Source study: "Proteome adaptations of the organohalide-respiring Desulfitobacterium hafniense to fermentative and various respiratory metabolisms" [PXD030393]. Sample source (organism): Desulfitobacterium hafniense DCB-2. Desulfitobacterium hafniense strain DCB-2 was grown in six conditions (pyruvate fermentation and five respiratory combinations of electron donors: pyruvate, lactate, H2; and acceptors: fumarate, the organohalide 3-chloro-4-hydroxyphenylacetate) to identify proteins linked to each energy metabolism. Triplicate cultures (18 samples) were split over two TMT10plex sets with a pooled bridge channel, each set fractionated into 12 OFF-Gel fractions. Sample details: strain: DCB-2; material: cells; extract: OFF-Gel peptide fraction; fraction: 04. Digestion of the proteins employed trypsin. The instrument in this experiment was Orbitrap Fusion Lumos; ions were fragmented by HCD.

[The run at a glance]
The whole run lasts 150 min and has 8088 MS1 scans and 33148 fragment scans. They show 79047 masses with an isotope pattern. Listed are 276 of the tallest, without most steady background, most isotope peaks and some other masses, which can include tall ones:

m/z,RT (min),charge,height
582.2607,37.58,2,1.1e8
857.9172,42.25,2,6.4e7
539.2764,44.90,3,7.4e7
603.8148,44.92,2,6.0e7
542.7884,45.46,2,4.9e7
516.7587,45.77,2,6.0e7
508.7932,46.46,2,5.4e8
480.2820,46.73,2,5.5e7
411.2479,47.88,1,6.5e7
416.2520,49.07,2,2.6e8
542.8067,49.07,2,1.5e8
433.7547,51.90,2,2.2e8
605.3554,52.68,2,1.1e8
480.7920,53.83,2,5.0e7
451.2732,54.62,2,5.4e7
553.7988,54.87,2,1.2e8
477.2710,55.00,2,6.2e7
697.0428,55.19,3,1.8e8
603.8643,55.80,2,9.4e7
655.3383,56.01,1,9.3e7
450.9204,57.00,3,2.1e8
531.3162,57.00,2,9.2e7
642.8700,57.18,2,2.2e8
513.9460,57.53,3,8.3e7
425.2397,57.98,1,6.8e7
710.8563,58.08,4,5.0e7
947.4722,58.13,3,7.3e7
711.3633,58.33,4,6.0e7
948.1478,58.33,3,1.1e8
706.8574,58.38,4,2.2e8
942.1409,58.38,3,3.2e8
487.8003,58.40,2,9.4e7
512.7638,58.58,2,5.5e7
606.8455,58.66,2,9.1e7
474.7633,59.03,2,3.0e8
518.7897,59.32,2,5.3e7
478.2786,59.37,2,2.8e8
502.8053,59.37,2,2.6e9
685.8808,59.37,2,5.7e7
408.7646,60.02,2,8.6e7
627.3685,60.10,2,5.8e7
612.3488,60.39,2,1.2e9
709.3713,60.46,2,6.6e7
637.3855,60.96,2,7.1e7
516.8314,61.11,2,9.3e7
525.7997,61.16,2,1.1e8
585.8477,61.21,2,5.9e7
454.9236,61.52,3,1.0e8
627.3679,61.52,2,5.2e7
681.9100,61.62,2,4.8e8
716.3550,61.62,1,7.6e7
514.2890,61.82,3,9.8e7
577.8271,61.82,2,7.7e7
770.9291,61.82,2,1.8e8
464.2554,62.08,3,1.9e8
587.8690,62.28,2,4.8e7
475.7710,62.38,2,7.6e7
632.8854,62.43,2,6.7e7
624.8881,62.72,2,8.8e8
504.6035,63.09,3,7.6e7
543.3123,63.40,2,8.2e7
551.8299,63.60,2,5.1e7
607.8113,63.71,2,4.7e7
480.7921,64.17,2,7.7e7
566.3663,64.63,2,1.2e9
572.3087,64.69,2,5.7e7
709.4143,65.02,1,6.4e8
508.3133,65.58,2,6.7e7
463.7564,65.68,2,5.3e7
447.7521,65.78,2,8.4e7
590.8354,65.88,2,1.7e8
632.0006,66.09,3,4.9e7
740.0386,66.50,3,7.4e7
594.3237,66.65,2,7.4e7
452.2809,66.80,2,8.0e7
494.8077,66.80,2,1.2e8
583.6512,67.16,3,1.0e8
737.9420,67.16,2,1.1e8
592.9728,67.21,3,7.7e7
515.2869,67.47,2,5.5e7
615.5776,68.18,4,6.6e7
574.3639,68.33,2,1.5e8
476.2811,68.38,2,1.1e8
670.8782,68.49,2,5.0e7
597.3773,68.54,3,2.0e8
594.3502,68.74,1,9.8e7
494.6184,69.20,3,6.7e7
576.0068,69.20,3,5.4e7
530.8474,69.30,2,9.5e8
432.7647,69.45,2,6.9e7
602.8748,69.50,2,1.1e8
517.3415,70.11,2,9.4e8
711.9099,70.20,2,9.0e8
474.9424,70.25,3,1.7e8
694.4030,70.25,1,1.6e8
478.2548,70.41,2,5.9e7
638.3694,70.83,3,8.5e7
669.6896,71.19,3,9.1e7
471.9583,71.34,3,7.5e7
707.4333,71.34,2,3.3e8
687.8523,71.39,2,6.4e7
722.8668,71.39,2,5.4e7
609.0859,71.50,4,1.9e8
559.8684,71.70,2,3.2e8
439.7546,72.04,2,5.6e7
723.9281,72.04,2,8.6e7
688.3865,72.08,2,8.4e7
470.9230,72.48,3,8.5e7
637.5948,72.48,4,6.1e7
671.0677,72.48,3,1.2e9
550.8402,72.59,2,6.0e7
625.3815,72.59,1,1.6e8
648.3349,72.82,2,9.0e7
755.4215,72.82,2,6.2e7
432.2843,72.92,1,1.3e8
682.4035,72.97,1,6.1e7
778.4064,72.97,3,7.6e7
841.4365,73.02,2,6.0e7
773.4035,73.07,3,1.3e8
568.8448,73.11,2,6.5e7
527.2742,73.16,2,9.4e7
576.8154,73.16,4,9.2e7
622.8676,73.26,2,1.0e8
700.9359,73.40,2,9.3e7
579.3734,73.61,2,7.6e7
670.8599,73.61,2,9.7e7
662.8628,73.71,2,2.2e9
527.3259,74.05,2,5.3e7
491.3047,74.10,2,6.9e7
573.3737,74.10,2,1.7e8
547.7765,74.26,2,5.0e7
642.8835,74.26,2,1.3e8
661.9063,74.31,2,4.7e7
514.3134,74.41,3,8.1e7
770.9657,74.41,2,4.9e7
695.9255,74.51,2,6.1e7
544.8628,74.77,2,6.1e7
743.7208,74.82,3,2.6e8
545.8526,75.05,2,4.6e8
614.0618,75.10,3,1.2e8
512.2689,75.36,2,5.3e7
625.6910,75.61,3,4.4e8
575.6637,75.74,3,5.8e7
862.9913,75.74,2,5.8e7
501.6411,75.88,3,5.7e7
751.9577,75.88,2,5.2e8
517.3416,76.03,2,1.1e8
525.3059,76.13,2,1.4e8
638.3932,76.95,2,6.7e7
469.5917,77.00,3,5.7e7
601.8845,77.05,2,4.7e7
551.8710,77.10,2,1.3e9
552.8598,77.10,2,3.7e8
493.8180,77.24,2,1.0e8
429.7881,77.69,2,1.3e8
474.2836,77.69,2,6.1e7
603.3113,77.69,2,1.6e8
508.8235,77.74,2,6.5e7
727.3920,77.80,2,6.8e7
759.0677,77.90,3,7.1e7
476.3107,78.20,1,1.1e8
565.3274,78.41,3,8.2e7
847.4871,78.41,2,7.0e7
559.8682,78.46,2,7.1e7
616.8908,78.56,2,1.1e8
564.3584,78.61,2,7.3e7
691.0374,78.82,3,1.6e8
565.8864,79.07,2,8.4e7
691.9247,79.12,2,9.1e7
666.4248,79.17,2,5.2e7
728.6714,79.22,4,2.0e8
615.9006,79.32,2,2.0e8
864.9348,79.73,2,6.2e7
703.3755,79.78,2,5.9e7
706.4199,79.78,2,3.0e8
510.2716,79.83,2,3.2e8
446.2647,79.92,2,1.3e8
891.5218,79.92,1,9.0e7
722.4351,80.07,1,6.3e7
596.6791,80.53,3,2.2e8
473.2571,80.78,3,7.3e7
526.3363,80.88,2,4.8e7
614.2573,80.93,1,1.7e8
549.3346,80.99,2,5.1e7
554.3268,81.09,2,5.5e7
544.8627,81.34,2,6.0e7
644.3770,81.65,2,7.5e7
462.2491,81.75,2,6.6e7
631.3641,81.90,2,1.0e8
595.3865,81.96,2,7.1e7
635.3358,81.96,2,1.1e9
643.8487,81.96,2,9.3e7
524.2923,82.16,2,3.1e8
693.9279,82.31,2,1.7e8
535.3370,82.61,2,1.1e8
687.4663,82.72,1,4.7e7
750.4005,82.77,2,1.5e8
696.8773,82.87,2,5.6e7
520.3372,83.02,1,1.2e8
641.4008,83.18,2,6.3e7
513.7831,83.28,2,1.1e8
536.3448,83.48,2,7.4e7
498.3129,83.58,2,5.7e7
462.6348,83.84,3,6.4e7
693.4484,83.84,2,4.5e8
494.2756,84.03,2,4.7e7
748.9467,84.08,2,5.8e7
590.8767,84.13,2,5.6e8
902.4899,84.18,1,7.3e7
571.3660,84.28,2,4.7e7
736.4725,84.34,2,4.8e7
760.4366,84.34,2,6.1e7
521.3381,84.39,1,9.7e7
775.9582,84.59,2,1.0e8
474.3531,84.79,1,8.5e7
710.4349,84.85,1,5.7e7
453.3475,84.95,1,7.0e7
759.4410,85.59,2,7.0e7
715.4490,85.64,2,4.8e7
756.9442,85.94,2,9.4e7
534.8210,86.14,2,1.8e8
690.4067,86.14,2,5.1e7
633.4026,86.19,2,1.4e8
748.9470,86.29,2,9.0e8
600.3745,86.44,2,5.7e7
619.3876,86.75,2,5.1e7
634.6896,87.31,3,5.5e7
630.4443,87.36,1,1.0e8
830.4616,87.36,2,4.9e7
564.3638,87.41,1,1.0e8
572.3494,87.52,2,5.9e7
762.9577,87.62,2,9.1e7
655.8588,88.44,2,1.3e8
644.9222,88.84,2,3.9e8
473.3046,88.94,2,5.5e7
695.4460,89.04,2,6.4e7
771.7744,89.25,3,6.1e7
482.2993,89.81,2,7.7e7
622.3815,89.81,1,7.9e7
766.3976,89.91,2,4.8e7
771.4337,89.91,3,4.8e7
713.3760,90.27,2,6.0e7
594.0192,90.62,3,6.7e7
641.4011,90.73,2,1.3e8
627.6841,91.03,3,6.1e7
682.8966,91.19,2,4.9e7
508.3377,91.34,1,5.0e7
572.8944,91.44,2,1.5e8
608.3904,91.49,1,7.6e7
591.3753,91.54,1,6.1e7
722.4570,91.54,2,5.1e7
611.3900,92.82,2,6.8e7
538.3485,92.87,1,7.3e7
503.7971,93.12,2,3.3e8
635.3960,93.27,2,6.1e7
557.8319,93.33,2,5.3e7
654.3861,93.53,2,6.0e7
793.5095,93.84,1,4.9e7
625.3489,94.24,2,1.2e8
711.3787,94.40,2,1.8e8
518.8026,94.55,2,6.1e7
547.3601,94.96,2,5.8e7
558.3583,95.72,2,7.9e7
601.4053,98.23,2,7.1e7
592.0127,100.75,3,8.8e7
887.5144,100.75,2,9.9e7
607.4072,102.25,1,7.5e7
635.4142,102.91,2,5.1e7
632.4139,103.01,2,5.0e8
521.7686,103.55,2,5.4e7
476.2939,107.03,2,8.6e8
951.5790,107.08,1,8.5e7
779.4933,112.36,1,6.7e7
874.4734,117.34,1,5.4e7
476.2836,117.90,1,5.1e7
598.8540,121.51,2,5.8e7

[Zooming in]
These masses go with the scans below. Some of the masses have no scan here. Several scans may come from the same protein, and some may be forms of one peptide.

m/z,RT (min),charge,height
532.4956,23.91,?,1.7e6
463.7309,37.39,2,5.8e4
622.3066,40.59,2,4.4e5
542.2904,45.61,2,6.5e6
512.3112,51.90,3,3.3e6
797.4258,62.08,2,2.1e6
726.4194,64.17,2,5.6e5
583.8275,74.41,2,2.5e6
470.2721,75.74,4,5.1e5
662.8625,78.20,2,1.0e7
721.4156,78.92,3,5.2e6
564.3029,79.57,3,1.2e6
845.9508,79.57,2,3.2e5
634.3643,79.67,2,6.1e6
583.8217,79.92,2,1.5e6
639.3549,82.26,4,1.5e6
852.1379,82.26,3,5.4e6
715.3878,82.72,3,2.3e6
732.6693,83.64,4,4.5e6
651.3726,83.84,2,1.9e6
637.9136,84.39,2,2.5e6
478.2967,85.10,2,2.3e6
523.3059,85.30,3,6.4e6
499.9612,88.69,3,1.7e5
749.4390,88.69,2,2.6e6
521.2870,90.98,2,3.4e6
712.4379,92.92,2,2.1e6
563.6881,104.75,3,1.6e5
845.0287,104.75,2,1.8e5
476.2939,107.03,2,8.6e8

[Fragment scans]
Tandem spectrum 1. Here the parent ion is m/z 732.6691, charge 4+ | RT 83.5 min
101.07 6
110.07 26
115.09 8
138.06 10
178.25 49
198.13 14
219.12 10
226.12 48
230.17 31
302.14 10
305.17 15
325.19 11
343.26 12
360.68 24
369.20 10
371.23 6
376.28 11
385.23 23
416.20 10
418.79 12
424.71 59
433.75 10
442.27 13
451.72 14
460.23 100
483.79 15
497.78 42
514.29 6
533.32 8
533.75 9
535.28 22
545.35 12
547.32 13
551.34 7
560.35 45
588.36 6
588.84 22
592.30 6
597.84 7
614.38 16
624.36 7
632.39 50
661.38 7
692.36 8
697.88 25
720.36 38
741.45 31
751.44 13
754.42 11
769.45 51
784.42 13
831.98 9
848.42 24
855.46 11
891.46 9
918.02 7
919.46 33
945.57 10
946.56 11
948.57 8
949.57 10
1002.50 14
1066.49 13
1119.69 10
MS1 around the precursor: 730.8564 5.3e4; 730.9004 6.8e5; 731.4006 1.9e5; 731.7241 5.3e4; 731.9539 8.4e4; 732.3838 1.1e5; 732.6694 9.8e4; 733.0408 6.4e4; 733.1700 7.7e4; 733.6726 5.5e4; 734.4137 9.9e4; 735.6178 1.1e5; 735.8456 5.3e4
Top candidate: (tmt)-LTTSHPQVTAELVSDP(ox)ADSK(tmt)K(tmt)
Estimated confidence: 0.60
Fragment ions: 376.28 is y1, 1119.69 is y6, 560.35 is y6++, 661.38 is y8++, 831.98 is y11++, 918.02 is y13++, 343.26 is b1, 545.35 is b3, 632.39 is b4, 769.45 is b5, 385.23 is b5++, 433.75 is b6++, 497.78 is b7++, 547.32 is b8++, 597.84 is b9++, 697.88 is b11++, 754.42 is b12++, 551.34 is y6-H2O++, 614.38 is b4-H2O, 751.44 is b5-H2O, 588.84 is b9-H2O++, 624.36 is b10-H2O++, 741.45 is a5, 302.14 is internal TAE, 325.19 is internal PQV, 101.07 is Imm-Q, 110.07 is Imm-H, 230.17 is intact tag

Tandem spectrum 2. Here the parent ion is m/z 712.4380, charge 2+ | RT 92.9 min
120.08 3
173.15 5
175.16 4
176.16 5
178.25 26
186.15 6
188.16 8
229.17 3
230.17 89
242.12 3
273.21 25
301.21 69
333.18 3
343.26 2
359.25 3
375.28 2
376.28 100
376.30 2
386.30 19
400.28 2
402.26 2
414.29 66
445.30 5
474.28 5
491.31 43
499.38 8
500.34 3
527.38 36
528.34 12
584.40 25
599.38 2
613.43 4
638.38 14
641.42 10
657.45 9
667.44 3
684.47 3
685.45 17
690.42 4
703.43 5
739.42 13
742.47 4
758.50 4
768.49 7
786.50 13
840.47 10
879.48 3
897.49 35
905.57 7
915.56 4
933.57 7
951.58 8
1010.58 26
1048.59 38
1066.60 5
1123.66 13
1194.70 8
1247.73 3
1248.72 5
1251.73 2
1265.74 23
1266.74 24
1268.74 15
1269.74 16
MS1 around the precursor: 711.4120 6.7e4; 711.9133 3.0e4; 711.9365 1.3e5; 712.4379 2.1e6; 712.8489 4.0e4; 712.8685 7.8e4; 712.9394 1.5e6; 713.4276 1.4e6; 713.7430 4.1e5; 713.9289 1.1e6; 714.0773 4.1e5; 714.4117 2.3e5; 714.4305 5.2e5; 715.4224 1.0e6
Top candidate: (tmt)-ALLGTTFN(deam)K(tmt)
Estimated confidence: 0.99
Fragment ions: 376.28 is y1, 491.31 is y2, 638.38 is y3, 739.42 is y4, 840.47 is y5, 897.49 is y6, 1010.58 is y7, 1123.66 is y8, 301.21 is b1, 414.29 is b2, 527.38 is b3, 584.40 is b4, 685.45 is b5, 786.50 is b6, 933.57 is b7, 1048.59 is b8, 359.25 is y1-NH3, 474.28 is y2-NH3, 879.48 is y6-H2O, 667.44 is b5-H2O, 768.49 is b6-H2O, 915.56 is b7-H2O, 273.21 is a1, 386.30 is a2, 499.38 is a3, 657.45 is a5, 758.50 is a6, 905.57 is a7, 703.43 is p-H2O++, 120.08 is Imm-F, 230.17 is intact tag

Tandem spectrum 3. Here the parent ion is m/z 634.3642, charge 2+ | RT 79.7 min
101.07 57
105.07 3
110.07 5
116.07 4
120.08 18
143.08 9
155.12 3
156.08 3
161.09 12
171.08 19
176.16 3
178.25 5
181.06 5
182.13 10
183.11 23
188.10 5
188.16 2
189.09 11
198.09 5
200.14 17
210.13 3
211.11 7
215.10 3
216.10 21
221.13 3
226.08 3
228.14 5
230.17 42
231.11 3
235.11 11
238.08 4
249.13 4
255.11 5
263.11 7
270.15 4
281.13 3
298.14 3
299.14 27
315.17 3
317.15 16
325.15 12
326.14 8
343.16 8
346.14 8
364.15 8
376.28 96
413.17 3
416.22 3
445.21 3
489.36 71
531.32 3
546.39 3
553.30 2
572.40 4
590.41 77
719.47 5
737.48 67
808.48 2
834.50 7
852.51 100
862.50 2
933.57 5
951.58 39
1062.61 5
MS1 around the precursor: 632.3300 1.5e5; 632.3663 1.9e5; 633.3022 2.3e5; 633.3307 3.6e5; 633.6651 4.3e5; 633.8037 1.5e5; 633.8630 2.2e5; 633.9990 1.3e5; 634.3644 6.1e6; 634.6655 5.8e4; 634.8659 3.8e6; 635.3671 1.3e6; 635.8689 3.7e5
Top candidate: TSQVDFTLK(tmt)
Estimated confidence: 0.99
Fragment ions: 376.28 is y1, 489.36 is y2, 590.41 is y3, 737.48 is y4, 852.51 is y5, 951.58 is y6, 189.09 is b2, 317.15 is b3, 416.22 is b4, 572.40 is y3-H2O, 719.47 is y4-H2O, 834.50 is y5-H2O, 933.57 is y6-H2O, 1062.61 is y7-NH3, 531.32 is y7-H2O++, 171.08 is b2-H2O, 299.14 is b3-H2O, 161.09 is a2, 188.10 is internal SQ-CO, 198.09 is internal SQ-H2O, 200.14 is internal QV-CO, 215.10 is internal VD, 216.10 is internal SQ, 221.13 is internal FT-CO, 228.14 is internal QV, 231.11 is internal FT-H2O, 235.11 is internal DF-CO, 249.13 is internal FT, 263.11 is internal DF, 315.17 is internal SQV, 343.16 is internal QVD, 346.14 is internal DFT-H2O, 364.15 is internal DFT, 101.07 is Imm-Q, 120.08 is Imm-F, 230.17 is intact tag

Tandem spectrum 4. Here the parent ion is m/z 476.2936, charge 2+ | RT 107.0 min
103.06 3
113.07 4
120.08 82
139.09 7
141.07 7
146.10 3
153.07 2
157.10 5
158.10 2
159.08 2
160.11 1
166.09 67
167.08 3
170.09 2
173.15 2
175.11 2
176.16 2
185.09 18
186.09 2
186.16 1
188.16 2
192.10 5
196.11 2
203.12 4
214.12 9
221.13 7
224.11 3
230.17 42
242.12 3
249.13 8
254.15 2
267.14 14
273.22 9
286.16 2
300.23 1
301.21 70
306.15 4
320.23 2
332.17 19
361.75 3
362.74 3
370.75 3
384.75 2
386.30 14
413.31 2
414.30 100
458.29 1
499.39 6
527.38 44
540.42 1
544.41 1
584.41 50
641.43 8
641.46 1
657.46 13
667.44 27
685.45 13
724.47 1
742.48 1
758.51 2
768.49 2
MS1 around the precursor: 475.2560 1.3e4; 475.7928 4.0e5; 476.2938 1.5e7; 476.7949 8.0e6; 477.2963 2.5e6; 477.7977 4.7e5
Against scan 2, this peptide measures about 472.29 Da lighter. The peaks in common include scan 2's b1, b2, b3, b4 and b5. Shifted by that mass: that scan's y3 to 166.09 (y1 here), y4 to 267.14 (y2 here).
Top candidate: (tmt)-ALLGTTF
Estimated confidence: 0.98
Fragment ions: 166.09 is y1, 267.14 is y2, 301.21 is b1, 414.30 is b2, 527.38 is b3, 584.41 is b4, 685.45 is b5, 249.13 is y2-H2O, 667.44 is b5-H2O, 768.49 is b6-H2O, 273.22 is a1, 386.30 is a2, 499.39 is a3, 657.46 is a5, 141.07 is internal GT-H2O, 159.08 is internal GT, 120.08 is Imm-F, 230.17 is intact tag

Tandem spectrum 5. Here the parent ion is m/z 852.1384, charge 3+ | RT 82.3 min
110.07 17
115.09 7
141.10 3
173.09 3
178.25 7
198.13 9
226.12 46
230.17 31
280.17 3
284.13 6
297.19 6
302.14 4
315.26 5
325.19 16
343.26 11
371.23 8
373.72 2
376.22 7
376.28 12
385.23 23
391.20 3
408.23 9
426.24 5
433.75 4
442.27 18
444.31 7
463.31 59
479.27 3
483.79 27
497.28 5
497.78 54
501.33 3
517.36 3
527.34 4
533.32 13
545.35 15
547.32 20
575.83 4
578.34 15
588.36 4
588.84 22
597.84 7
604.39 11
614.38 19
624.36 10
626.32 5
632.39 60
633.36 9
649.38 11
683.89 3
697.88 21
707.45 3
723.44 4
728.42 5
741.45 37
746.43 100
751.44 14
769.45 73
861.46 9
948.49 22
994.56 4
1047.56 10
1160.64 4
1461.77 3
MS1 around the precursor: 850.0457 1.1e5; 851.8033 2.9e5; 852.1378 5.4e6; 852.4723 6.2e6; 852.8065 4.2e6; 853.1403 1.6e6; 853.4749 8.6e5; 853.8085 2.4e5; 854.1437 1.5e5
Top candidate: (tmt)-LTTSHPQVTAELVSDPADSK(tmt)
Estimated confidence: 0.99
Fragment ions: 376.28 is y1, 463.31 is y2, 578.34 is y3, 649.38 is y4, 325.19 is y4++, 746.43 is y5, 373.72 is y5++, 861.46 is y6, 948.49 is y7, 1047.56 is y8, 1160.64 is y9, 1461.77 is y12, 343.26 is b1, 444.31 is b2, 545.35 is b3, 632.39 is b4, 769.45 is b5, 385.23 is b5++, 433.75 is b6++, 994.56 is b7, 497.78 is b7++, 547.32 is b8++, 597.84 is b9++, 633.36 is b10++, 697.88 is b11++, 728.42 is y5-H2O, 527.34 is b3-H2O, 614.38 is b4-H2O, 751.44 is b5-H2O, 376.22 is b5-H2O++, 588.84 is b9-H2O++, 624.36 is b10-H2O++, 315.26 is a1, 517.36 is a3, 604.39 is a4, 741.45 is a5, 173.09 is internal TA, 198.13 is internal PQ-CO, 226.12 is internal PQ, 284.13 is internal DPA, 302.14 is internal TAE, 426.24 is internal PQVT, 497.28 is internal PQVTA, 626.32 is internal PQVTAE, 110.07 is Imm-H, 230.17 is intact tag

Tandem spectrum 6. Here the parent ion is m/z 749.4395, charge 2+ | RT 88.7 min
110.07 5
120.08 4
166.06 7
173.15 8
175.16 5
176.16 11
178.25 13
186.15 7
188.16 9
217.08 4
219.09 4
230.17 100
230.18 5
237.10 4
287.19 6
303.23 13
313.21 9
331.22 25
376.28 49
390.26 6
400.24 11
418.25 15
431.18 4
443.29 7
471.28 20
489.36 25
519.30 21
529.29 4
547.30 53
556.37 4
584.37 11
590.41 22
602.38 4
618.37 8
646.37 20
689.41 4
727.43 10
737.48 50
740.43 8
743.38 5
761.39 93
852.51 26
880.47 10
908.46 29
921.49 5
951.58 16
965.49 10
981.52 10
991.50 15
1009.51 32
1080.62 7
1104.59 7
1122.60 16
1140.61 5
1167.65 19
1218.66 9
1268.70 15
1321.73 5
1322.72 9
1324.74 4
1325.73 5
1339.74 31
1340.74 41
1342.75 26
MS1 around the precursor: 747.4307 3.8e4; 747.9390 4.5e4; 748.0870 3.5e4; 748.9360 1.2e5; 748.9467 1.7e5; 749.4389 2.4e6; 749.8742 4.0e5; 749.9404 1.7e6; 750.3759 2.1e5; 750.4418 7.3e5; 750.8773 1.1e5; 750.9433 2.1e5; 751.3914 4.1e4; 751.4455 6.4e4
Relative to scan 3, the neutral mass is about 230.15 Da heavier. Shared peaks include scan 3's y1, y2, y3, y4, y5 and y6. Shifted by that mass: scan 3's b3 to 547.30, b4 to 646.37.
Top candidate: (tmt)-TSQ(deam)VDFTLK(tmt)
Estimated confidence: 0.99
Fragment ions: 376.28 is y1, 489.36 is y2, 590.41 is y3, 737.48 is y4, 852.51 is y5, 951.58 is y6, 1080.62 is y7, 1167.65 is y8, 331.22 is b1, 418.25 is b2, 547.30 is b3, 646.37 is b4, 761.39 is b5, 908.46 is b6, 1009.51 is b7, 1122.60 is b8, 400.24 is b2-H2O, 529.29 is b3-H2O, 743.38 is b5-H2O, 991.50 is b7-H2O, 1104.59 is b8-H2O, 303.23 is a1, 390.26 is a2, 519.30 is a3, 618.37 is a4, 880.47 is a6, 981.52 is a7, 740.43 is p-H2O++, 217.08 is internal SQ(deam), 431.18 is internal SQ(deam)VD, 120.08 is Imm-F, 230.17 is intact tag

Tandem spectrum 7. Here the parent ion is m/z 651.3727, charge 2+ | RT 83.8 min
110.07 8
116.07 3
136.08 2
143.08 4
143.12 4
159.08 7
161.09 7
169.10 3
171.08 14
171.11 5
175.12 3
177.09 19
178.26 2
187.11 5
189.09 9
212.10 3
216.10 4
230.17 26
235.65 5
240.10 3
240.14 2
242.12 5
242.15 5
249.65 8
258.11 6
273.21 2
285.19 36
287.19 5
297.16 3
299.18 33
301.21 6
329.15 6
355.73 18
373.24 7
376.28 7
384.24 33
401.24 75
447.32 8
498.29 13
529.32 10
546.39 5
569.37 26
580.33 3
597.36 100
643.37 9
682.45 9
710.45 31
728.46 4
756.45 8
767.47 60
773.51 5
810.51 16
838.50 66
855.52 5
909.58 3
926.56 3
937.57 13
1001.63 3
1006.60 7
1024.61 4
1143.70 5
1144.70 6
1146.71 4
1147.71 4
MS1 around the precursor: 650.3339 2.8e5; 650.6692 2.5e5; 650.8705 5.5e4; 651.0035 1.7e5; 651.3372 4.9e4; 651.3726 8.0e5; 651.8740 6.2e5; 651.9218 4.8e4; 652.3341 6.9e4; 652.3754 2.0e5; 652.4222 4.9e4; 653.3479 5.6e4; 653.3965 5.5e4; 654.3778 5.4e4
Top candidate: (tmt)-GNPVIGAVSTSA
Estimated confidence: 0.99
Fragment ions: 177.09 is y2, 287.19 is b1, 401.24 is b2, 498.29 is b3, 597.36 is b4, 710.45 is b5, 767.47 is b6, 838.50 is b7, 937.57 is b8, 1024.61 is b9, 159.08 is y2-H2O, 580.33 is b4-NH3, 1006.60 is b9-H2O, 373.24 is a2, 569.37 is a4, 682.45 is a5, 810.51 is a7, 909.58 is a8, 143.12 is internal IG-CO, 161.09 is internal ST-CO, 169.10 is internal VS-H2O, 171.08 is internal ST-H2O, 171.11 is internal IG, 187.11 is internal VS, 189.09 is internal ST, 212.10 is internal NP, 242.15 is internal IGA, 230.17 is intact tag

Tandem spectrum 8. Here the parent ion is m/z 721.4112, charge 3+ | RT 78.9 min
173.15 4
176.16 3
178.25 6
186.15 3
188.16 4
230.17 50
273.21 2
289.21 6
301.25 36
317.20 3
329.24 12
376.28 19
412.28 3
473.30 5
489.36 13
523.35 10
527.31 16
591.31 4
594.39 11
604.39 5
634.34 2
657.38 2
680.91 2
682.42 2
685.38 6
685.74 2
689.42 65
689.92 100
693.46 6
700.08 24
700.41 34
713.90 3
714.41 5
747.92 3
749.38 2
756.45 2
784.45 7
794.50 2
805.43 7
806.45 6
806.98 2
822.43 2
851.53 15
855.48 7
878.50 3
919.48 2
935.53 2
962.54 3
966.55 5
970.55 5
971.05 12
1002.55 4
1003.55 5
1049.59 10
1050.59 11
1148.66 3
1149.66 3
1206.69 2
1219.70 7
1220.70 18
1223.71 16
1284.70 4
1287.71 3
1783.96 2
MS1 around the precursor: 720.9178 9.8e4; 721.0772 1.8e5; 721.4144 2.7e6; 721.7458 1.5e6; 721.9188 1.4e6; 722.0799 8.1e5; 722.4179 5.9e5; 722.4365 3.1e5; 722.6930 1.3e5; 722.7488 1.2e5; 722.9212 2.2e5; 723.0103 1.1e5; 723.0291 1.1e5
Top candidate: (tmt)-SM(ox)SFTSIK(tmt)SDDIK(tmt)
Estimated confidence: 0.90
Fragment ions: 376.28 is y1, 489.36 is y2, 604.39 is y3, 806.45 is y5, 682.42 is y8++, 317.20 is b1, 634.34 is b4-CH4SO, 822.43 is b6-CH4SO, 289.21 is a1, 700.08 is p-CH4SO+++, 230.17 is intact tag, 700.41 is p-CH4SO+++ isotope

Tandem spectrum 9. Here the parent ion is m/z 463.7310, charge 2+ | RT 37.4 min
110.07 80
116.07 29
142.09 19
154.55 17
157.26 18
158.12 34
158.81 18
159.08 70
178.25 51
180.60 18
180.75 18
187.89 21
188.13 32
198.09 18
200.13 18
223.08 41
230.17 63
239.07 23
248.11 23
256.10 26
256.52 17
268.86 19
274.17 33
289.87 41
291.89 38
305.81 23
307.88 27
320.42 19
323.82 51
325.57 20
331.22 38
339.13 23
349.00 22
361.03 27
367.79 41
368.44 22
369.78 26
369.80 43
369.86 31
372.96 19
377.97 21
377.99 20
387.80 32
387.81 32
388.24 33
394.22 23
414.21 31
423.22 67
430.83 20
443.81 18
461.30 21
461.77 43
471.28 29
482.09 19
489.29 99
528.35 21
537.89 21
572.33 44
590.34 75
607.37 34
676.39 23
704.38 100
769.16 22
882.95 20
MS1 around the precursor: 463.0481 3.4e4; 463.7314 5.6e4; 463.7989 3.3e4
Top candidate: (tmt)-TGTTNM(ox)G
Estimated confidence: 0.98
Fragment ions: 223.08 is y2, 331.22 is b1, 388.24 is b2, 489.29 is b3, 590.34 is b4, 704.38 is b5, 159.08 is y2-CH4SO, 471.28 is b3-H2O, 572.33 is b4-H2O, 461.30 is a3, 676.39 is a5, 230.17 is intact tag

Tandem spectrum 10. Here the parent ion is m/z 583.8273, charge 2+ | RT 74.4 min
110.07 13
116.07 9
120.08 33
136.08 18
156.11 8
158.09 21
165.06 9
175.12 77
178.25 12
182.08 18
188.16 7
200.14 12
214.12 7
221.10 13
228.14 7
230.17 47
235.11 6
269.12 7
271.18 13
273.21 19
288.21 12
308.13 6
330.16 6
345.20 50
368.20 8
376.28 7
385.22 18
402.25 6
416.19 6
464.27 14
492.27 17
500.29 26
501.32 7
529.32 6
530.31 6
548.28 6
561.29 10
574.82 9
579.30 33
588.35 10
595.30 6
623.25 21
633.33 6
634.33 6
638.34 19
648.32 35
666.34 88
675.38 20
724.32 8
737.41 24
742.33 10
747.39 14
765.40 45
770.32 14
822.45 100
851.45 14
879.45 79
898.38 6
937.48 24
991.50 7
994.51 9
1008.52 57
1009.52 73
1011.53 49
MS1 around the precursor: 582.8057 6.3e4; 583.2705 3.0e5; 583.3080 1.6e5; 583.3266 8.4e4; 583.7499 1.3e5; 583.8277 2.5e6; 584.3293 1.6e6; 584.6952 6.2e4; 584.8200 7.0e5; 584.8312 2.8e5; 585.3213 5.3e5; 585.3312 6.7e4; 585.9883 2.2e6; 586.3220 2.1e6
Top candidate: (tmt)-DFSSVNIR
Estimated confidence: 0.99
Fragment ions: 175.12 is y1, 288.21 is y2, 402.25 is y3, 501.32 is y4, 588.35 is y5, 675.38 is y6, 822.45 is y7, 345.20 is b1, 492.27 is b2, 579.30 is b3, 666.34 is b4, 765.40 is b5, 879.45 is b6, 158.09 is y1-NH3, 271.18 is y2-NH3, 385.22 is y3-NH3, 561.29 is b3-H2O, 648.32 is b4-H2O, 747.39 is b5-H2O, 464.27 is a2, 638.34 is a4, 737.41 is a5, 851.45 is a6, 574.82 is p-H2O++, 200.14 is internal NI-CO, 214.12 is internal VN, 228.14 is internal NI, 235.11 is internal FS, 120.08 is Imm-F, 230.17 is intact tag

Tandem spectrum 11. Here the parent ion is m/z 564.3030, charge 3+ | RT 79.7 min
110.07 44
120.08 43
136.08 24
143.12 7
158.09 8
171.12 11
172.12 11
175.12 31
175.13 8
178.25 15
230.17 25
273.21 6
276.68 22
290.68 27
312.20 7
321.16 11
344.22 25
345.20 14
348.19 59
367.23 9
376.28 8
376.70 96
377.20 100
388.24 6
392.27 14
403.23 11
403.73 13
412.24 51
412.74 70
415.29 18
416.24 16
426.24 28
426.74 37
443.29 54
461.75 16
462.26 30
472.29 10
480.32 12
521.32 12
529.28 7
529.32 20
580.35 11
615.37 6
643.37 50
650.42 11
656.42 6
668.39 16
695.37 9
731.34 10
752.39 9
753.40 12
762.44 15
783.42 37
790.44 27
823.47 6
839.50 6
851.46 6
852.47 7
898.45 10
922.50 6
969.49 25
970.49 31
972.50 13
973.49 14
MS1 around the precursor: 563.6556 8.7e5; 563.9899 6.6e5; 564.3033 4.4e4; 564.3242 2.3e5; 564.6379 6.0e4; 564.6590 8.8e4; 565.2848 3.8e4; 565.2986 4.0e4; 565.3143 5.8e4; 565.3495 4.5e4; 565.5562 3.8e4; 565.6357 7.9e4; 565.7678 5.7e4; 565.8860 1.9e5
Top candidate: (tmt)-HLIGFVSDGDVM(ox)R
Estimated confidence: 0.90
Fragment ions: 175.12 is y1, 367.23 is b1, 480.32 is b2, 650.42 is b4, 158.09 is y1-NH3, 529.28 is y5-CH4SO, 731.34 is y7-CH4SO, 110.07 is Imm-H, 120.08 is Imm-F, 230.17 is intact tag

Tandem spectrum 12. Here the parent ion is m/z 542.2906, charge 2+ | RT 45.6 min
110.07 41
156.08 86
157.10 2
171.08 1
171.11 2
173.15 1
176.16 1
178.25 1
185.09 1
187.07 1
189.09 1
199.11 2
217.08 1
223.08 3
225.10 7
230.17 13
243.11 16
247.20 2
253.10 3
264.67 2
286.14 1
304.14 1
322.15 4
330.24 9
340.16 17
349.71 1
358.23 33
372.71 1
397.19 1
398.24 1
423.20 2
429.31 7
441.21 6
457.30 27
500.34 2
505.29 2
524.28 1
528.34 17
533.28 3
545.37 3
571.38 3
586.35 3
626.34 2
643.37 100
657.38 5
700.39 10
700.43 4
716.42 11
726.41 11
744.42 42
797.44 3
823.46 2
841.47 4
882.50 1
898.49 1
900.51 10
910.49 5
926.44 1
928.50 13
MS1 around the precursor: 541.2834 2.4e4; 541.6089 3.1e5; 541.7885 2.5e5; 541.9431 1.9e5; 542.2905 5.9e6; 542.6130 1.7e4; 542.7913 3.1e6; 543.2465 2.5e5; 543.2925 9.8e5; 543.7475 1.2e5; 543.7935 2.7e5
Top candidate: (tmt)-QVADTPSH
Estimated confidence: 0.99
Fragment ions: 156.08 is y1, 243.11 is y2, 340.16 is y3, 441.21 is y4, 358.23 is b1, 457.30 is b2, 528.34 is b3, 643.37 is b4, 744.42 is b5, 841.47 is b6, 928.50 is b7, 225.10 is y2-H2O, 322.15 is y3-H2O, 423.20 is y4-H2O, 626.34 is b4-NH3, 726.41 is b5-H2O, 823.46 is b6-H2O, 910.49 is b7-H2O, 330.24 is a1, 429.31 is a2, 500.34 is a3, 716.42 is a5, 900.51 is a7, 533.28 is p-H2O++, 157.10 is internal PS-CO, 171.11 is internal VA, 185.09 is internal PS, 187.07 is internal AD, 189.09 is internal DT-CO, 199.11 is internal TP, 217.08 is internal DT, 286.14 is internal VAD, 110.07 is Imm-H, 230.17 is intact tag

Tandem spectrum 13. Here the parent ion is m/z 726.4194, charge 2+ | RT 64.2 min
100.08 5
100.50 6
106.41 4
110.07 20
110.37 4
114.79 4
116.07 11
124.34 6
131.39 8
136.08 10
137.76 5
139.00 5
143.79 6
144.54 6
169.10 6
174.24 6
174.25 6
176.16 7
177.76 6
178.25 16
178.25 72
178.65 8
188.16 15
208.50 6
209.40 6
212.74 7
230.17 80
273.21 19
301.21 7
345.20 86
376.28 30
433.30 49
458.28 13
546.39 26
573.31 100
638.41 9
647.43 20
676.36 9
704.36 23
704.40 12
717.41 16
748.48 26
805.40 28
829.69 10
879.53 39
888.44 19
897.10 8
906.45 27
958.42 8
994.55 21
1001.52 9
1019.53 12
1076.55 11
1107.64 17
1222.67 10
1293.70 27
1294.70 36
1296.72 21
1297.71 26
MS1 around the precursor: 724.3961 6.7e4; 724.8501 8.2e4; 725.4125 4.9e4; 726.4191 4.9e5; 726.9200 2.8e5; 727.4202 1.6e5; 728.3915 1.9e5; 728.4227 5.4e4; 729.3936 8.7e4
Top candidate: (tmt)-DIDMTTLGK(tmt)
Estimated confidence: 0.99
Fragment ions: 376.28 is y1, 433.30 is y2, 546.39 is y3, 647.43 is y4, 748.48 is y5, 879.53 is y6, 994.55 is y7, 1107.64 is y8, 345.20 is b1, 458.28 is b2, 573.31 is b3, 704.36 is b4, 805.40 is b5, 906.45 is b6, 1019.53 is b7, 1076.55 is b8, 888.44 is b6-H2O, 1001.52 is b7-H2O, 676.36 is a4, 717.41 is p-H2O++, 230.17 is intact tag

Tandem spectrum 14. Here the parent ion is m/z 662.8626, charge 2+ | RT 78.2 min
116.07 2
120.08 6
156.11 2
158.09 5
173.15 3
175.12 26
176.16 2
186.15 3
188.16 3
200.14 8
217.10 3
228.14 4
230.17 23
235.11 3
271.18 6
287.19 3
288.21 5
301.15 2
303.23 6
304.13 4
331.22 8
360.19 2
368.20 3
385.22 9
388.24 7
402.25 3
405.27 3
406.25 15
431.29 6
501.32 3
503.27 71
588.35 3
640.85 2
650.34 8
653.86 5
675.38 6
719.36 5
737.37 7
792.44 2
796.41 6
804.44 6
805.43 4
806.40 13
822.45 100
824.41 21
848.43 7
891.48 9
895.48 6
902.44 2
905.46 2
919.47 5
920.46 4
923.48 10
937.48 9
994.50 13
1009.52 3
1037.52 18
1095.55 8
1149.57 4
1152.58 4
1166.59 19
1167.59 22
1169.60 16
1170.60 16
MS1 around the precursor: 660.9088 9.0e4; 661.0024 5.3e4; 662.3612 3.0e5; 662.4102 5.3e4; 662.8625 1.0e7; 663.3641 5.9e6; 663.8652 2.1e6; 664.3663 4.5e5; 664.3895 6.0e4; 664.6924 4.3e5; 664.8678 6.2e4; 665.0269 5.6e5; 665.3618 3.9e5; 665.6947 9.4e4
Relative to scan 10, the neutral mass is about 158.07 Da heavier. Recurring here: that scan's y1, y2, y3, y4, y5, y6 and y7. Moved by the same mass: that scan's b1 to 503.27 (b3 here), b2 to 650.34 (b4 here), b3 to 737.37 (b5 here), b4 to 824.41 (b6 here), b5 to 923.48 (b7 here).
Top candidate: (tmt)-TGDFSSVNIR
Estimated confidence: 0.99
Fragment ions: 175.12 is y1, 288.21 is y2, 402.25 is y3, 501.32 is y4, 588.35 is y5, 675.38 is y6, 822.45 is y7, 937.48 is y8, 994.50 is y9, 331.22 is b1, 388.24 is b2, 503.27 is b3, 650.34 is b4, 737.37 is b5, 824.41 is b6, 923.48 is b7, 1037.52 is b8, 158.09 is y1-NH3, 271.18 is y2-NH3, 385.22 is y3-NH3, 804.44 is y7-H2O, 805.43 is y7-NH3, 919.47 is y8-H2O, 920.46 is y8-NH3, 719.36 is b5-H2O, 806.40 is b6-H2O, 905.46 is b7-H2O, 303.23 is a1, 796.41 is a6, 895.48 is a7, 1009.52 is a8, 653.86 is p-H2O++, 200.14 is internal NI-CO, 217.10 is internal FS-H2O, 228.14 is internal NI, 235.11 is internal FS, 301.15 is internal SVN, 120.08 is Imm-F, 230.17 is intact tag

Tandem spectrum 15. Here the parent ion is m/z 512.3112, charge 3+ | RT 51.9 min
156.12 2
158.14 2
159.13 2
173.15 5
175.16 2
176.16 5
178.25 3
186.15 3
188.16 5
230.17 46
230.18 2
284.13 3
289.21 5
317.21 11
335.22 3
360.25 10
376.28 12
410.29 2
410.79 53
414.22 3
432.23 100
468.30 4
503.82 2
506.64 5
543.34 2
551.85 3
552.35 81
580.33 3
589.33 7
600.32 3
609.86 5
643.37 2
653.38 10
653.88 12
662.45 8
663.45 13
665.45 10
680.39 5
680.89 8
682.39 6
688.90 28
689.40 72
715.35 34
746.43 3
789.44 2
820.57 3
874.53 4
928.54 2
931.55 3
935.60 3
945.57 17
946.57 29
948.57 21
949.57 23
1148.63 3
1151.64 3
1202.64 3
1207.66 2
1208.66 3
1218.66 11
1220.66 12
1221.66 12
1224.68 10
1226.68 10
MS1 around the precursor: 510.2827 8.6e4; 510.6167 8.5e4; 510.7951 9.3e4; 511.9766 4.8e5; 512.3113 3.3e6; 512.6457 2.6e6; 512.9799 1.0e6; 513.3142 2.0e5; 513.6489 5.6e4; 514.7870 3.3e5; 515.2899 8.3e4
Top candidate: (tmt)-SDPADSK(tmt)K(tmt)
Estimated confidence: 0.99
Fragment ions: 376.28 is y1, 820.57 is y3, 410.79 is y3++, 935.60 is y4, 468.30 is y4++, 503.82 is y5++, 552.35 is y6++, 609.86 is y7++, 317.21 is b1, 432.23 is b2, 600.32 is b4, 715.35 is b5, 580.33 is b7++, 543.34 is y6-H2O++, 414.22 is b2-H2O, 289.21 is a1, 284.13 is internal DPA, 230.17 is intact tag

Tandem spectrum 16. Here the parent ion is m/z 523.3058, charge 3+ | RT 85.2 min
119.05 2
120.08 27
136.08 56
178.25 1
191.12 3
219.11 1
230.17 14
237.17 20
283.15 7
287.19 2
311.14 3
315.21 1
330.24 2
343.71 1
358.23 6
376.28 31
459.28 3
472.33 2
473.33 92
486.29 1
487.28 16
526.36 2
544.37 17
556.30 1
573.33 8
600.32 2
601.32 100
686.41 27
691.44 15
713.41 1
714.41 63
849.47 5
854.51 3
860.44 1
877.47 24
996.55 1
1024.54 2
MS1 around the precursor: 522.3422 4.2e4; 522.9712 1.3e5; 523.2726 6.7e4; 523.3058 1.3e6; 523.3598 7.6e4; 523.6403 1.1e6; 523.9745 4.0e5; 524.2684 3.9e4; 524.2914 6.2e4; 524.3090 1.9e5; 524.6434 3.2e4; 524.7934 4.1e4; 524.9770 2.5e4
Top candidate: (tmt)-GAQ(deam)NIYFAPK(tmt)
Estimated confidence: 0.70
Close rivals: (tmt)-GAQN(deam)IYFAPK(tmt) (0.25)
Fragment ions under the best match: 376.28 is y1, 473.33 is y2, 237.17 is y2++, 544.37 is y3, 691.44 is y4, 854.51 is y5, 287.19 is b1, 358.23 is b2, 487.28 is b3, 601.32 is b4, 714.41 is b5, 877.47 is b6, 1024.54 is b7, 526.36 is y3-H2O, 860.44 is b6-NH3, 330.24 is a2, 459.28 is a3, 573.33 is a4, 686.41 is a5, 849.47 is a6, 996.55 is a7, 191.12 is internal FA-CO, 219.11 is internal FA, 283.15 is internal YF-CO, 311.14 is internal YF, 120.08 is Imm-F, 136.08 is Imm-Y, 230.17 is intact tag

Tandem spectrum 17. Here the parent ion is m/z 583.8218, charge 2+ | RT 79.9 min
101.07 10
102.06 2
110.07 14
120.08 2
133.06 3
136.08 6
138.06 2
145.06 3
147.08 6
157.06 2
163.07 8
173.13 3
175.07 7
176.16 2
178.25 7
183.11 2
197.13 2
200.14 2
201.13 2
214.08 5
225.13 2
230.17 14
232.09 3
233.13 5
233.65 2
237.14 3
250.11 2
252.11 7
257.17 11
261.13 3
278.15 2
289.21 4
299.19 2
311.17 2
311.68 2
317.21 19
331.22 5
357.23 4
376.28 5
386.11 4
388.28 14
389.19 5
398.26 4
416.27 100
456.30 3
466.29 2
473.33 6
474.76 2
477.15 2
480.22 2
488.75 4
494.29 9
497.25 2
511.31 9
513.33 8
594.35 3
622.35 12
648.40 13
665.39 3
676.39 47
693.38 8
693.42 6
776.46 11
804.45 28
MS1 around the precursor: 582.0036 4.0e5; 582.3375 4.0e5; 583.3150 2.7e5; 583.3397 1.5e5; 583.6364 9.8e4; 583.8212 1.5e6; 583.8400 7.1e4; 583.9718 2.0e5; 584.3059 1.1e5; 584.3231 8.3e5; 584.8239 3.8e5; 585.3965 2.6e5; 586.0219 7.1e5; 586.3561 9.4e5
Top candidate: (tmt)-SVPYQLSSG
Estimated confidence: 0.99
Fragment ions: 163.07 is y2, 250.11 is y3, 317.21 is b1, 416.27 is b2, 513.33 is b3, 676.39 is b4, 804.45 is b5, 145.06 is y2-H2O, 232.09 is y3-H2O, 398.26 is b2-H2O, 289.21 is a1, 388.28 is a2, 648.40 is a4, 776.46 is a5, 147.08 is internal SS-CO, 157.06 is internal SS-H2O, 173.13 is internal LS-CO, 175.07 is internal SS, 183.11 is internal LS-H2O, 197.13 is internal VP, 201.13 is internal LS, 233.13 is internal PY-CO, 261.13 is internal PY, 389.19 is internal PYQ, 101.07 is Imm-Q, 136.08 is Imm-Y, 230.17 is intact tag

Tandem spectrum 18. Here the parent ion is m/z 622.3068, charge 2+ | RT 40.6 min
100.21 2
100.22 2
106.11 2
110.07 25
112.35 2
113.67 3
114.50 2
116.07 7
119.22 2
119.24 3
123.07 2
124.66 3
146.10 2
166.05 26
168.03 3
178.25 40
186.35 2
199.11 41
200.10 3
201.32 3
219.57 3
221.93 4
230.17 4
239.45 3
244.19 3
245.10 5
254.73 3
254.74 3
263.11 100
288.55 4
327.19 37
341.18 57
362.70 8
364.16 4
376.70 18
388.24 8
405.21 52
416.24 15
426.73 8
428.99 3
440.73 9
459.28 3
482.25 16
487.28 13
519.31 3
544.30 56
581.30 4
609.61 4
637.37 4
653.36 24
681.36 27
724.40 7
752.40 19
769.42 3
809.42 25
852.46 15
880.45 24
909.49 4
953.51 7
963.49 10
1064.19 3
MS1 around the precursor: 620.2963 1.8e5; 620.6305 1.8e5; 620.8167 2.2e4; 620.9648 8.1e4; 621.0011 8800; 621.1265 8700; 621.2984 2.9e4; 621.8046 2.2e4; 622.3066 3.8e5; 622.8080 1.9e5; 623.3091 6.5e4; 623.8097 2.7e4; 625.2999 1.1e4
Top candidate: (tmt)-GEAGHAGATPM(ox)
Estimated confidence: 0.90
Close rivals: (tmt)-GEAGHAGATP(ox)M (0.05)
Fragment ions under the best match: 166.05 is y1, 263.11 is y2, 364.16 is y3, 416.24 is b2, 487.28 is b3, 544.30 is b4, 681.36 is b5, 341.18 is b5++, 752.40 is b6, 376.70 is b6++, 809.42 is b7, 405.21 is b7++, 880.45 is b8, 440.73 is b8++, 199.11 is y2-CH4SO, 245.10 is y2-H2O, 963.49 is b9-H2O, 482.25 is b9-H2O++, 388.24 is a2, 459.28 is a3, 653.36 is a5, 724.40 is a6, 852.46 is a8, 200.10 is internal AGA, 110.07 is Imm-H, 230.17 is intact tag

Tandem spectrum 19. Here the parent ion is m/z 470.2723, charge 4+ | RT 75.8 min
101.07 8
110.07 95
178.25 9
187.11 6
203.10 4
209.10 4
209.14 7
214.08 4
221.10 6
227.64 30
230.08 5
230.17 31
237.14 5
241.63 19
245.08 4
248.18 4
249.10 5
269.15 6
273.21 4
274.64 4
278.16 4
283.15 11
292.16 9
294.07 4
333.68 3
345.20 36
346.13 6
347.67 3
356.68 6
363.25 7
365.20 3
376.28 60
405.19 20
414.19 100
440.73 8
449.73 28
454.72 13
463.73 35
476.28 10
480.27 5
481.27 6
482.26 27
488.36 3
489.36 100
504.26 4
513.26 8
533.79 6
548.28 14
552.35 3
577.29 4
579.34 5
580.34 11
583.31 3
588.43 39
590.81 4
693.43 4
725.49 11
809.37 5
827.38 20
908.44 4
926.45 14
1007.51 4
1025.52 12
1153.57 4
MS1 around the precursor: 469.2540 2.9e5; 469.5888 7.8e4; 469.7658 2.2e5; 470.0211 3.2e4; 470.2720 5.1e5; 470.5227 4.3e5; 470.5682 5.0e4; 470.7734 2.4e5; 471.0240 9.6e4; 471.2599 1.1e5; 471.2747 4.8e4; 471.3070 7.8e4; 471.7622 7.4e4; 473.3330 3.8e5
Top candidate: (tmt)-N(deam)HTEDVVQHVLK(tmt)
Estimated confidence: 0.99
Fragment ions: 376.28 is y1, 489.36 is y2, 588.43 is y3, 725.49 is y4, 363.25 is y4++, 345.20 is b1, 482.26 is b2, 241.63 is b2++, 583.31 is b3, 292.16 is b3++, 356.68 is b4++, 827.38 is b5, 414.19 is b5++, 926.45 is b6, 463.73 is b6++, 1025.52 is b7, 513.26 is b7++, 1153.57 is b8, 577.29 is b8++, 283.15 is b3-H2O++, 347.67 is b4-H2O++, 809.37 is b5-H2O, 405.19 is b5-H2O++, 908.44 is b6-H2O, 454.72 is b6-H2O++, 1007.51 is b7-H2O, 504.26 is b7-H2O++, 209.14 is internal HV-CO, 237.14 is internal HV, 245.08 is internal ED, 346.13 is internal TED, 365.20 is internal VQH, 101.07 is Imm-Q, 110.07 is Imm-H, 230.17 is intact tag

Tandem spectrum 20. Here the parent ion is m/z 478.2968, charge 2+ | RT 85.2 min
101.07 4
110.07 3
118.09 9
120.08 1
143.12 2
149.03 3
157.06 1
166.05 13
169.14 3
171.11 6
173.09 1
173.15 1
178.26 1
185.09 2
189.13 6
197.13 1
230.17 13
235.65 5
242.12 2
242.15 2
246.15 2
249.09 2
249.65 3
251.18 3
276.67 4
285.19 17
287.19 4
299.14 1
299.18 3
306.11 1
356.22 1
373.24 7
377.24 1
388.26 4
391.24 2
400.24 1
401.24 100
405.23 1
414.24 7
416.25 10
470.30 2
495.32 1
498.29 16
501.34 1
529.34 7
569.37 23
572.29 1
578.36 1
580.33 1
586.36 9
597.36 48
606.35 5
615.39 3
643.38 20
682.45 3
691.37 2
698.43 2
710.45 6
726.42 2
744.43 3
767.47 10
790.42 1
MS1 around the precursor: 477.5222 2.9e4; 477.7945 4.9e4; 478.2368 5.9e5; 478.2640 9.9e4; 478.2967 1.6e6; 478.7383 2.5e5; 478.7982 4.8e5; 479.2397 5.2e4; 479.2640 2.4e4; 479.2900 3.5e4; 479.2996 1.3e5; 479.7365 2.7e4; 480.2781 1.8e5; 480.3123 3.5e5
Relative to scan 7, this peptide measures about 346.15 Da lighter. Recurring here: that scan's b1, b2, b3, b4, b5 and b6.
Top candidate: (tmt)-GNPVIGAV
Estimated confidence: 0.99
Fragment ions: 118.09 is y1, 189.13 is y2, 246.15 is y3, 287.19 is b1, 401.24 is b2, 498.29 is b3, 597.36 is b4, 710.45 is b5, 767.47 is b6, 171.11 is y2-H2O, 580.33 is b4-NH3, 373.24 is a2, 470.30 is a3, 569.37 is a4, 682.45 is a5, 169.14 is internal PV-CO, 197.13 is internal PV, 242.15 is internal IGA, 230.17 is intact tag

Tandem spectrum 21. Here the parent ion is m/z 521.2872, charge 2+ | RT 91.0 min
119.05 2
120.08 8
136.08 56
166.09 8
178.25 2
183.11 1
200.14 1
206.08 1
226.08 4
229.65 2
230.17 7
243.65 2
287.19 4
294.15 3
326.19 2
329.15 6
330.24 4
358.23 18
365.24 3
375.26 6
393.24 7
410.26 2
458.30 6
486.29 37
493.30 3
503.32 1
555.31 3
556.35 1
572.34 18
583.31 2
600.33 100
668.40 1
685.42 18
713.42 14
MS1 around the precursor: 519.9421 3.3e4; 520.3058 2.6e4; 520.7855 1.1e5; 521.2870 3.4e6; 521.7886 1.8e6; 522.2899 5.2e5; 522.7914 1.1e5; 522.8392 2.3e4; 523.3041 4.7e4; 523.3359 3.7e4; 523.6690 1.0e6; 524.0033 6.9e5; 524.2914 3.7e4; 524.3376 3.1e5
Top candidate: (tmt)-GAQNIYF
Estimated confidence: 0.99
Fragment ions: 166.09 is y1, 329.15 is y2, 287.19 is b1, 358.23 is b2, 486.29 is b3, 600.33 is b4, 713.42 is b5, 583.31 is b4-NH3, 330.24 is a2, 458.30 is a3, 572.34 is a4, 685.42 is a5, 120.08 is Imm-F, 136.08 is Imm-Y, 230.17 is intact tag

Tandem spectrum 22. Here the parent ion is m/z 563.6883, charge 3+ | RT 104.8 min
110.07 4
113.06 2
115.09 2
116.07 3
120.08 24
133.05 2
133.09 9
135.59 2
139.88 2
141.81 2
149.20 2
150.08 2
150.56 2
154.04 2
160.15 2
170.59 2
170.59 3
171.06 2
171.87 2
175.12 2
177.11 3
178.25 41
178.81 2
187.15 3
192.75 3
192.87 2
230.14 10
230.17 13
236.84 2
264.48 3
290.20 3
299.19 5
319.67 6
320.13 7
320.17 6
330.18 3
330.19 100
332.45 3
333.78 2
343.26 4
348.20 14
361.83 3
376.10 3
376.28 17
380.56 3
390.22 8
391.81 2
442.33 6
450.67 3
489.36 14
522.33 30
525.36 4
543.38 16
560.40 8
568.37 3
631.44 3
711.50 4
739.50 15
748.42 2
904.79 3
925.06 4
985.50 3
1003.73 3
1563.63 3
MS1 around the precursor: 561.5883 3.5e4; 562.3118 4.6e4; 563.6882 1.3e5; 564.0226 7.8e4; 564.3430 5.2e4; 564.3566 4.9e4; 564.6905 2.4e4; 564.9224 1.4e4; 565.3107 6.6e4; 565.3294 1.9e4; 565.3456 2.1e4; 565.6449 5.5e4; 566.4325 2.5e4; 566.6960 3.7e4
Top candidate: (tmt)-IVTPVFGDAAIK(tmt)
Estimated confidence: 0.99
Fragment ions: 376.28 is y1, 489.36 is y2, 560.40 is y3, 631.44 is y4, 343.26 is b1, 442.33 is b2, 543.38 is b3, 739.50 is b5, 525.36 is b3-H2O, 711.50 is a5, 320.13 is internal FGD, 120.08 is Imm-F, 230.17 is intact tag

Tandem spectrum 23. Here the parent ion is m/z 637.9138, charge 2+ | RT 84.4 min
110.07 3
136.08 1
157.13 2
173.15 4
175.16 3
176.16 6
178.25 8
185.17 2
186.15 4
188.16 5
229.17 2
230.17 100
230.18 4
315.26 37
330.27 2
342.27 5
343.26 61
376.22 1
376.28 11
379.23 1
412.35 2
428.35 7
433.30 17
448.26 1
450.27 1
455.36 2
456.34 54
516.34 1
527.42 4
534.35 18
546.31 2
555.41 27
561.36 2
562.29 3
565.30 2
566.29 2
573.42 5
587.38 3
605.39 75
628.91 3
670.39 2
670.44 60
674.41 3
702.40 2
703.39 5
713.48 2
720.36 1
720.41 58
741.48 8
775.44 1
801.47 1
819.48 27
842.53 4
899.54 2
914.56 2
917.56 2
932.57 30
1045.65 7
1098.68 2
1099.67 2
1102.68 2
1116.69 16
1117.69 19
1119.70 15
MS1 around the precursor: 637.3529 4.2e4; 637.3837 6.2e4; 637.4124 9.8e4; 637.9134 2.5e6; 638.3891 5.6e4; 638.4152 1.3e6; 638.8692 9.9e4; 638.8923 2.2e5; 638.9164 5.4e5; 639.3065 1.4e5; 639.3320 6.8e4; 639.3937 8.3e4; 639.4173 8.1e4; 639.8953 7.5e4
Top candidate: (tmt)-ILVN(deam)ATGK(tmt)
Estimated confidence: 0.99
Fragment ions: 376.28 is y1, 433.30 is y2, 534.35 is y3, 605.39 is y4, 720.41 is y5, 819.48 is y6, 932.57 is y7, 343.26 is b1, 456.34 is b2, 555.41 is b3, 670.44 is b4, 741.48 is b5, 842.53 is b6, 899.54 is b7, 516.34 is y3-H2O, 587.38 is y4-H2O, 702.40 is y5-H2O, 703.39 is y5-NH3, 801.47 is y6-H2O, 914.56 is y7-H2O, 315.26 is a1, 428.35 is a2, 527.42 is a3, 713.48 is a5, 628.91 is p-H2O++, 230.17 is intact tag

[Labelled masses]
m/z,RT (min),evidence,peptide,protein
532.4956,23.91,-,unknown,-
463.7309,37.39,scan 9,(tmt)-TGTTNM(ox)G,Putative cell wall binding repeat 2-containing protein (B8FWI6)
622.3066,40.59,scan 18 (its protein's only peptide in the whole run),(tmt)-GEAGHAGATPM(ox) (site uncertain),"Amidase, hydantoinase/carbamoylase family (B8G122) (rests on one peptide)"
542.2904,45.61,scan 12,(tmt)-QVADTPSH,Putative ComF operon protein (B8G031)
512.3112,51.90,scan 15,(tmt)-SDPADSK(tmt)K(tmt),Putative cell wall binding repeat 2-containing protein (B8FWI6)
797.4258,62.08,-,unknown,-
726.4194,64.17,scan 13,(tmt)-DIDMTTLGK(tmt),Putative cell wall binding repeat 2-containing protein (B8FWI6)
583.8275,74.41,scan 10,(tmt)-DFSSVNIR,Putative cell wall binding repeat 2-containing protein (B8FWI6)
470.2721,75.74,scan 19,(tmt)-N(deam)HTEDVVQHVLK(tmt),Putative ComF operon protein (B8G031)
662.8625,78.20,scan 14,(tmt)-TGDFSSVNIR,Putative cell wall binding repeat 2-containing protein (B8FWI6)
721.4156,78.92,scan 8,(tmt)-SM(ox)SFTSIK(tmt)SDDIK(tmt),Putative cell wall binding repeat 2-containing protein (B8FWI6)
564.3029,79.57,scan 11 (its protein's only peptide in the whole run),(tmt)-HLIGFVSDGDVM(ox)R,"Drug resistance transporter, EmrB/QacA subfamily (B8FPR8) (rests on one peptide)"
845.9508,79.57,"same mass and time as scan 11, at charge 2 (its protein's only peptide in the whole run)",(tmt)-HLIGFVSDGDVM(ox)R,"Drug resistance transporter, EmrB/QacA subfamily (B8FPR8) (rests on one peptide)"
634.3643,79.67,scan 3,TSQVDFTLK(tmt),Putative cell wall binding repeat 2-containing protein (B8FWI6)
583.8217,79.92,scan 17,(tmt)-SVPYQLSSG,Putative cell wall binding repeat 2-containing protein (B8FWI6)
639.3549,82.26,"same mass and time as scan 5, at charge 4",(tmt)-LTTSHPQVTAELVSDPADSK(tmt),Putative cell wall binding repeat 2-containing protein (B8FWI6)
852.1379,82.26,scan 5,(tmt)-LTTSHPQVTAELVSDPADSK(tmt),Putative cell wall binding repeat 2-containing protein (B8FWI6)
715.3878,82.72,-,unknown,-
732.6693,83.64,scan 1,(tmt)-LTTSHPQVTAELVSDP(ox)ADSK(tmt)K(tmt) (uncertain),"Putative cell wall binding repeat 2-containing protein (B8FWI6), if the peptide is right"
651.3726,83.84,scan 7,(tmt)-GNPVIGAVSTSA,Putative cell wall binding repeat 2-containing protein (B8FWI6)
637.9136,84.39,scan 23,(tmt)-ILVN(deam)ATGK(tmt),Putative cell wall binding repeat 2-containing protein (B8FWI6)
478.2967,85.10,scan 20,(tmt)-GNPVIGAV,Putative cell wall binding repeat 2-containing protein (B8FWI6)
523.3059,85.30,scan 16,(tmt)-GAQ(deam)NIYFAPK(tmt) (site uncertain),Putative cell wall binding repeat 2-containing protein (B8FWI6)
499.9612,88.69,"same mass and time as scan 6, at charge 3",(tmt)-TSQ(deam)VDFTLK(tmt),Putative cell wall binding repeat 2-containing protein (B8FWI6)
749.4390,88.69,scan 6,(tmt)-TSQ(deam)VDFTLK(tmt),Putative cell wall binding repeat 2-containing protein (B8FWI6)
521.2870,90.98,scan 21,(tmt)-GAQNIYF,Putative cell wall binding repeat 2-containing protein (B8FWI6)
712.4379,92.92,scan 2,(tmt)-ALLGTTFN(deam)K(tmt),Putative cell wall binding repeat 2-containing protein (B8FWI6)
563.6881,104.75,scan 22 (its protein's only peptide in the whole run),(tmt)-IVTPVFGDAAIK(tmt),NMT1/THI5 like domain protein (B8FWQ8) (rests on one peptide)
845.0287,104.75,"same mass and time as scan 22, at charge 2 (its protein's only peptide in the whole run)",(tmt)-IVTPVFGDAAIK(tmt),NMT1/THI5 like domain protein (B8FWQ8) (rests on one peptide)
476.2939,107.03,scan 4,(tmt)-ALLGTTF,Putative cell wall binding repeat 2-containing protein (B8FWI6)

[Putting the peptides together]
- Scans 2, 3, 4, 5, 6, 7, 8, 9, 10, 13, 14, 15, 16, 17, 20, 21 and 23: 16 peptides of Putative cell wall binding repeat 2-containing protein (Dhaf_4483, B8FWI6). These scans cover residues 564-584, 613-621, 689-697, 712-721, 780-788, 794-801, 819-825, 873-885, 936-947, 1046-1054 and 1063-1072 of its 1135 residues. Scan 1 may belong here too.
- Scans 12 and 19: 2 peptides of Putative ComF operon protein (Dhaf_3069, B8G031). These scans cover residues 6-17 and 81-88 of its 88 residues.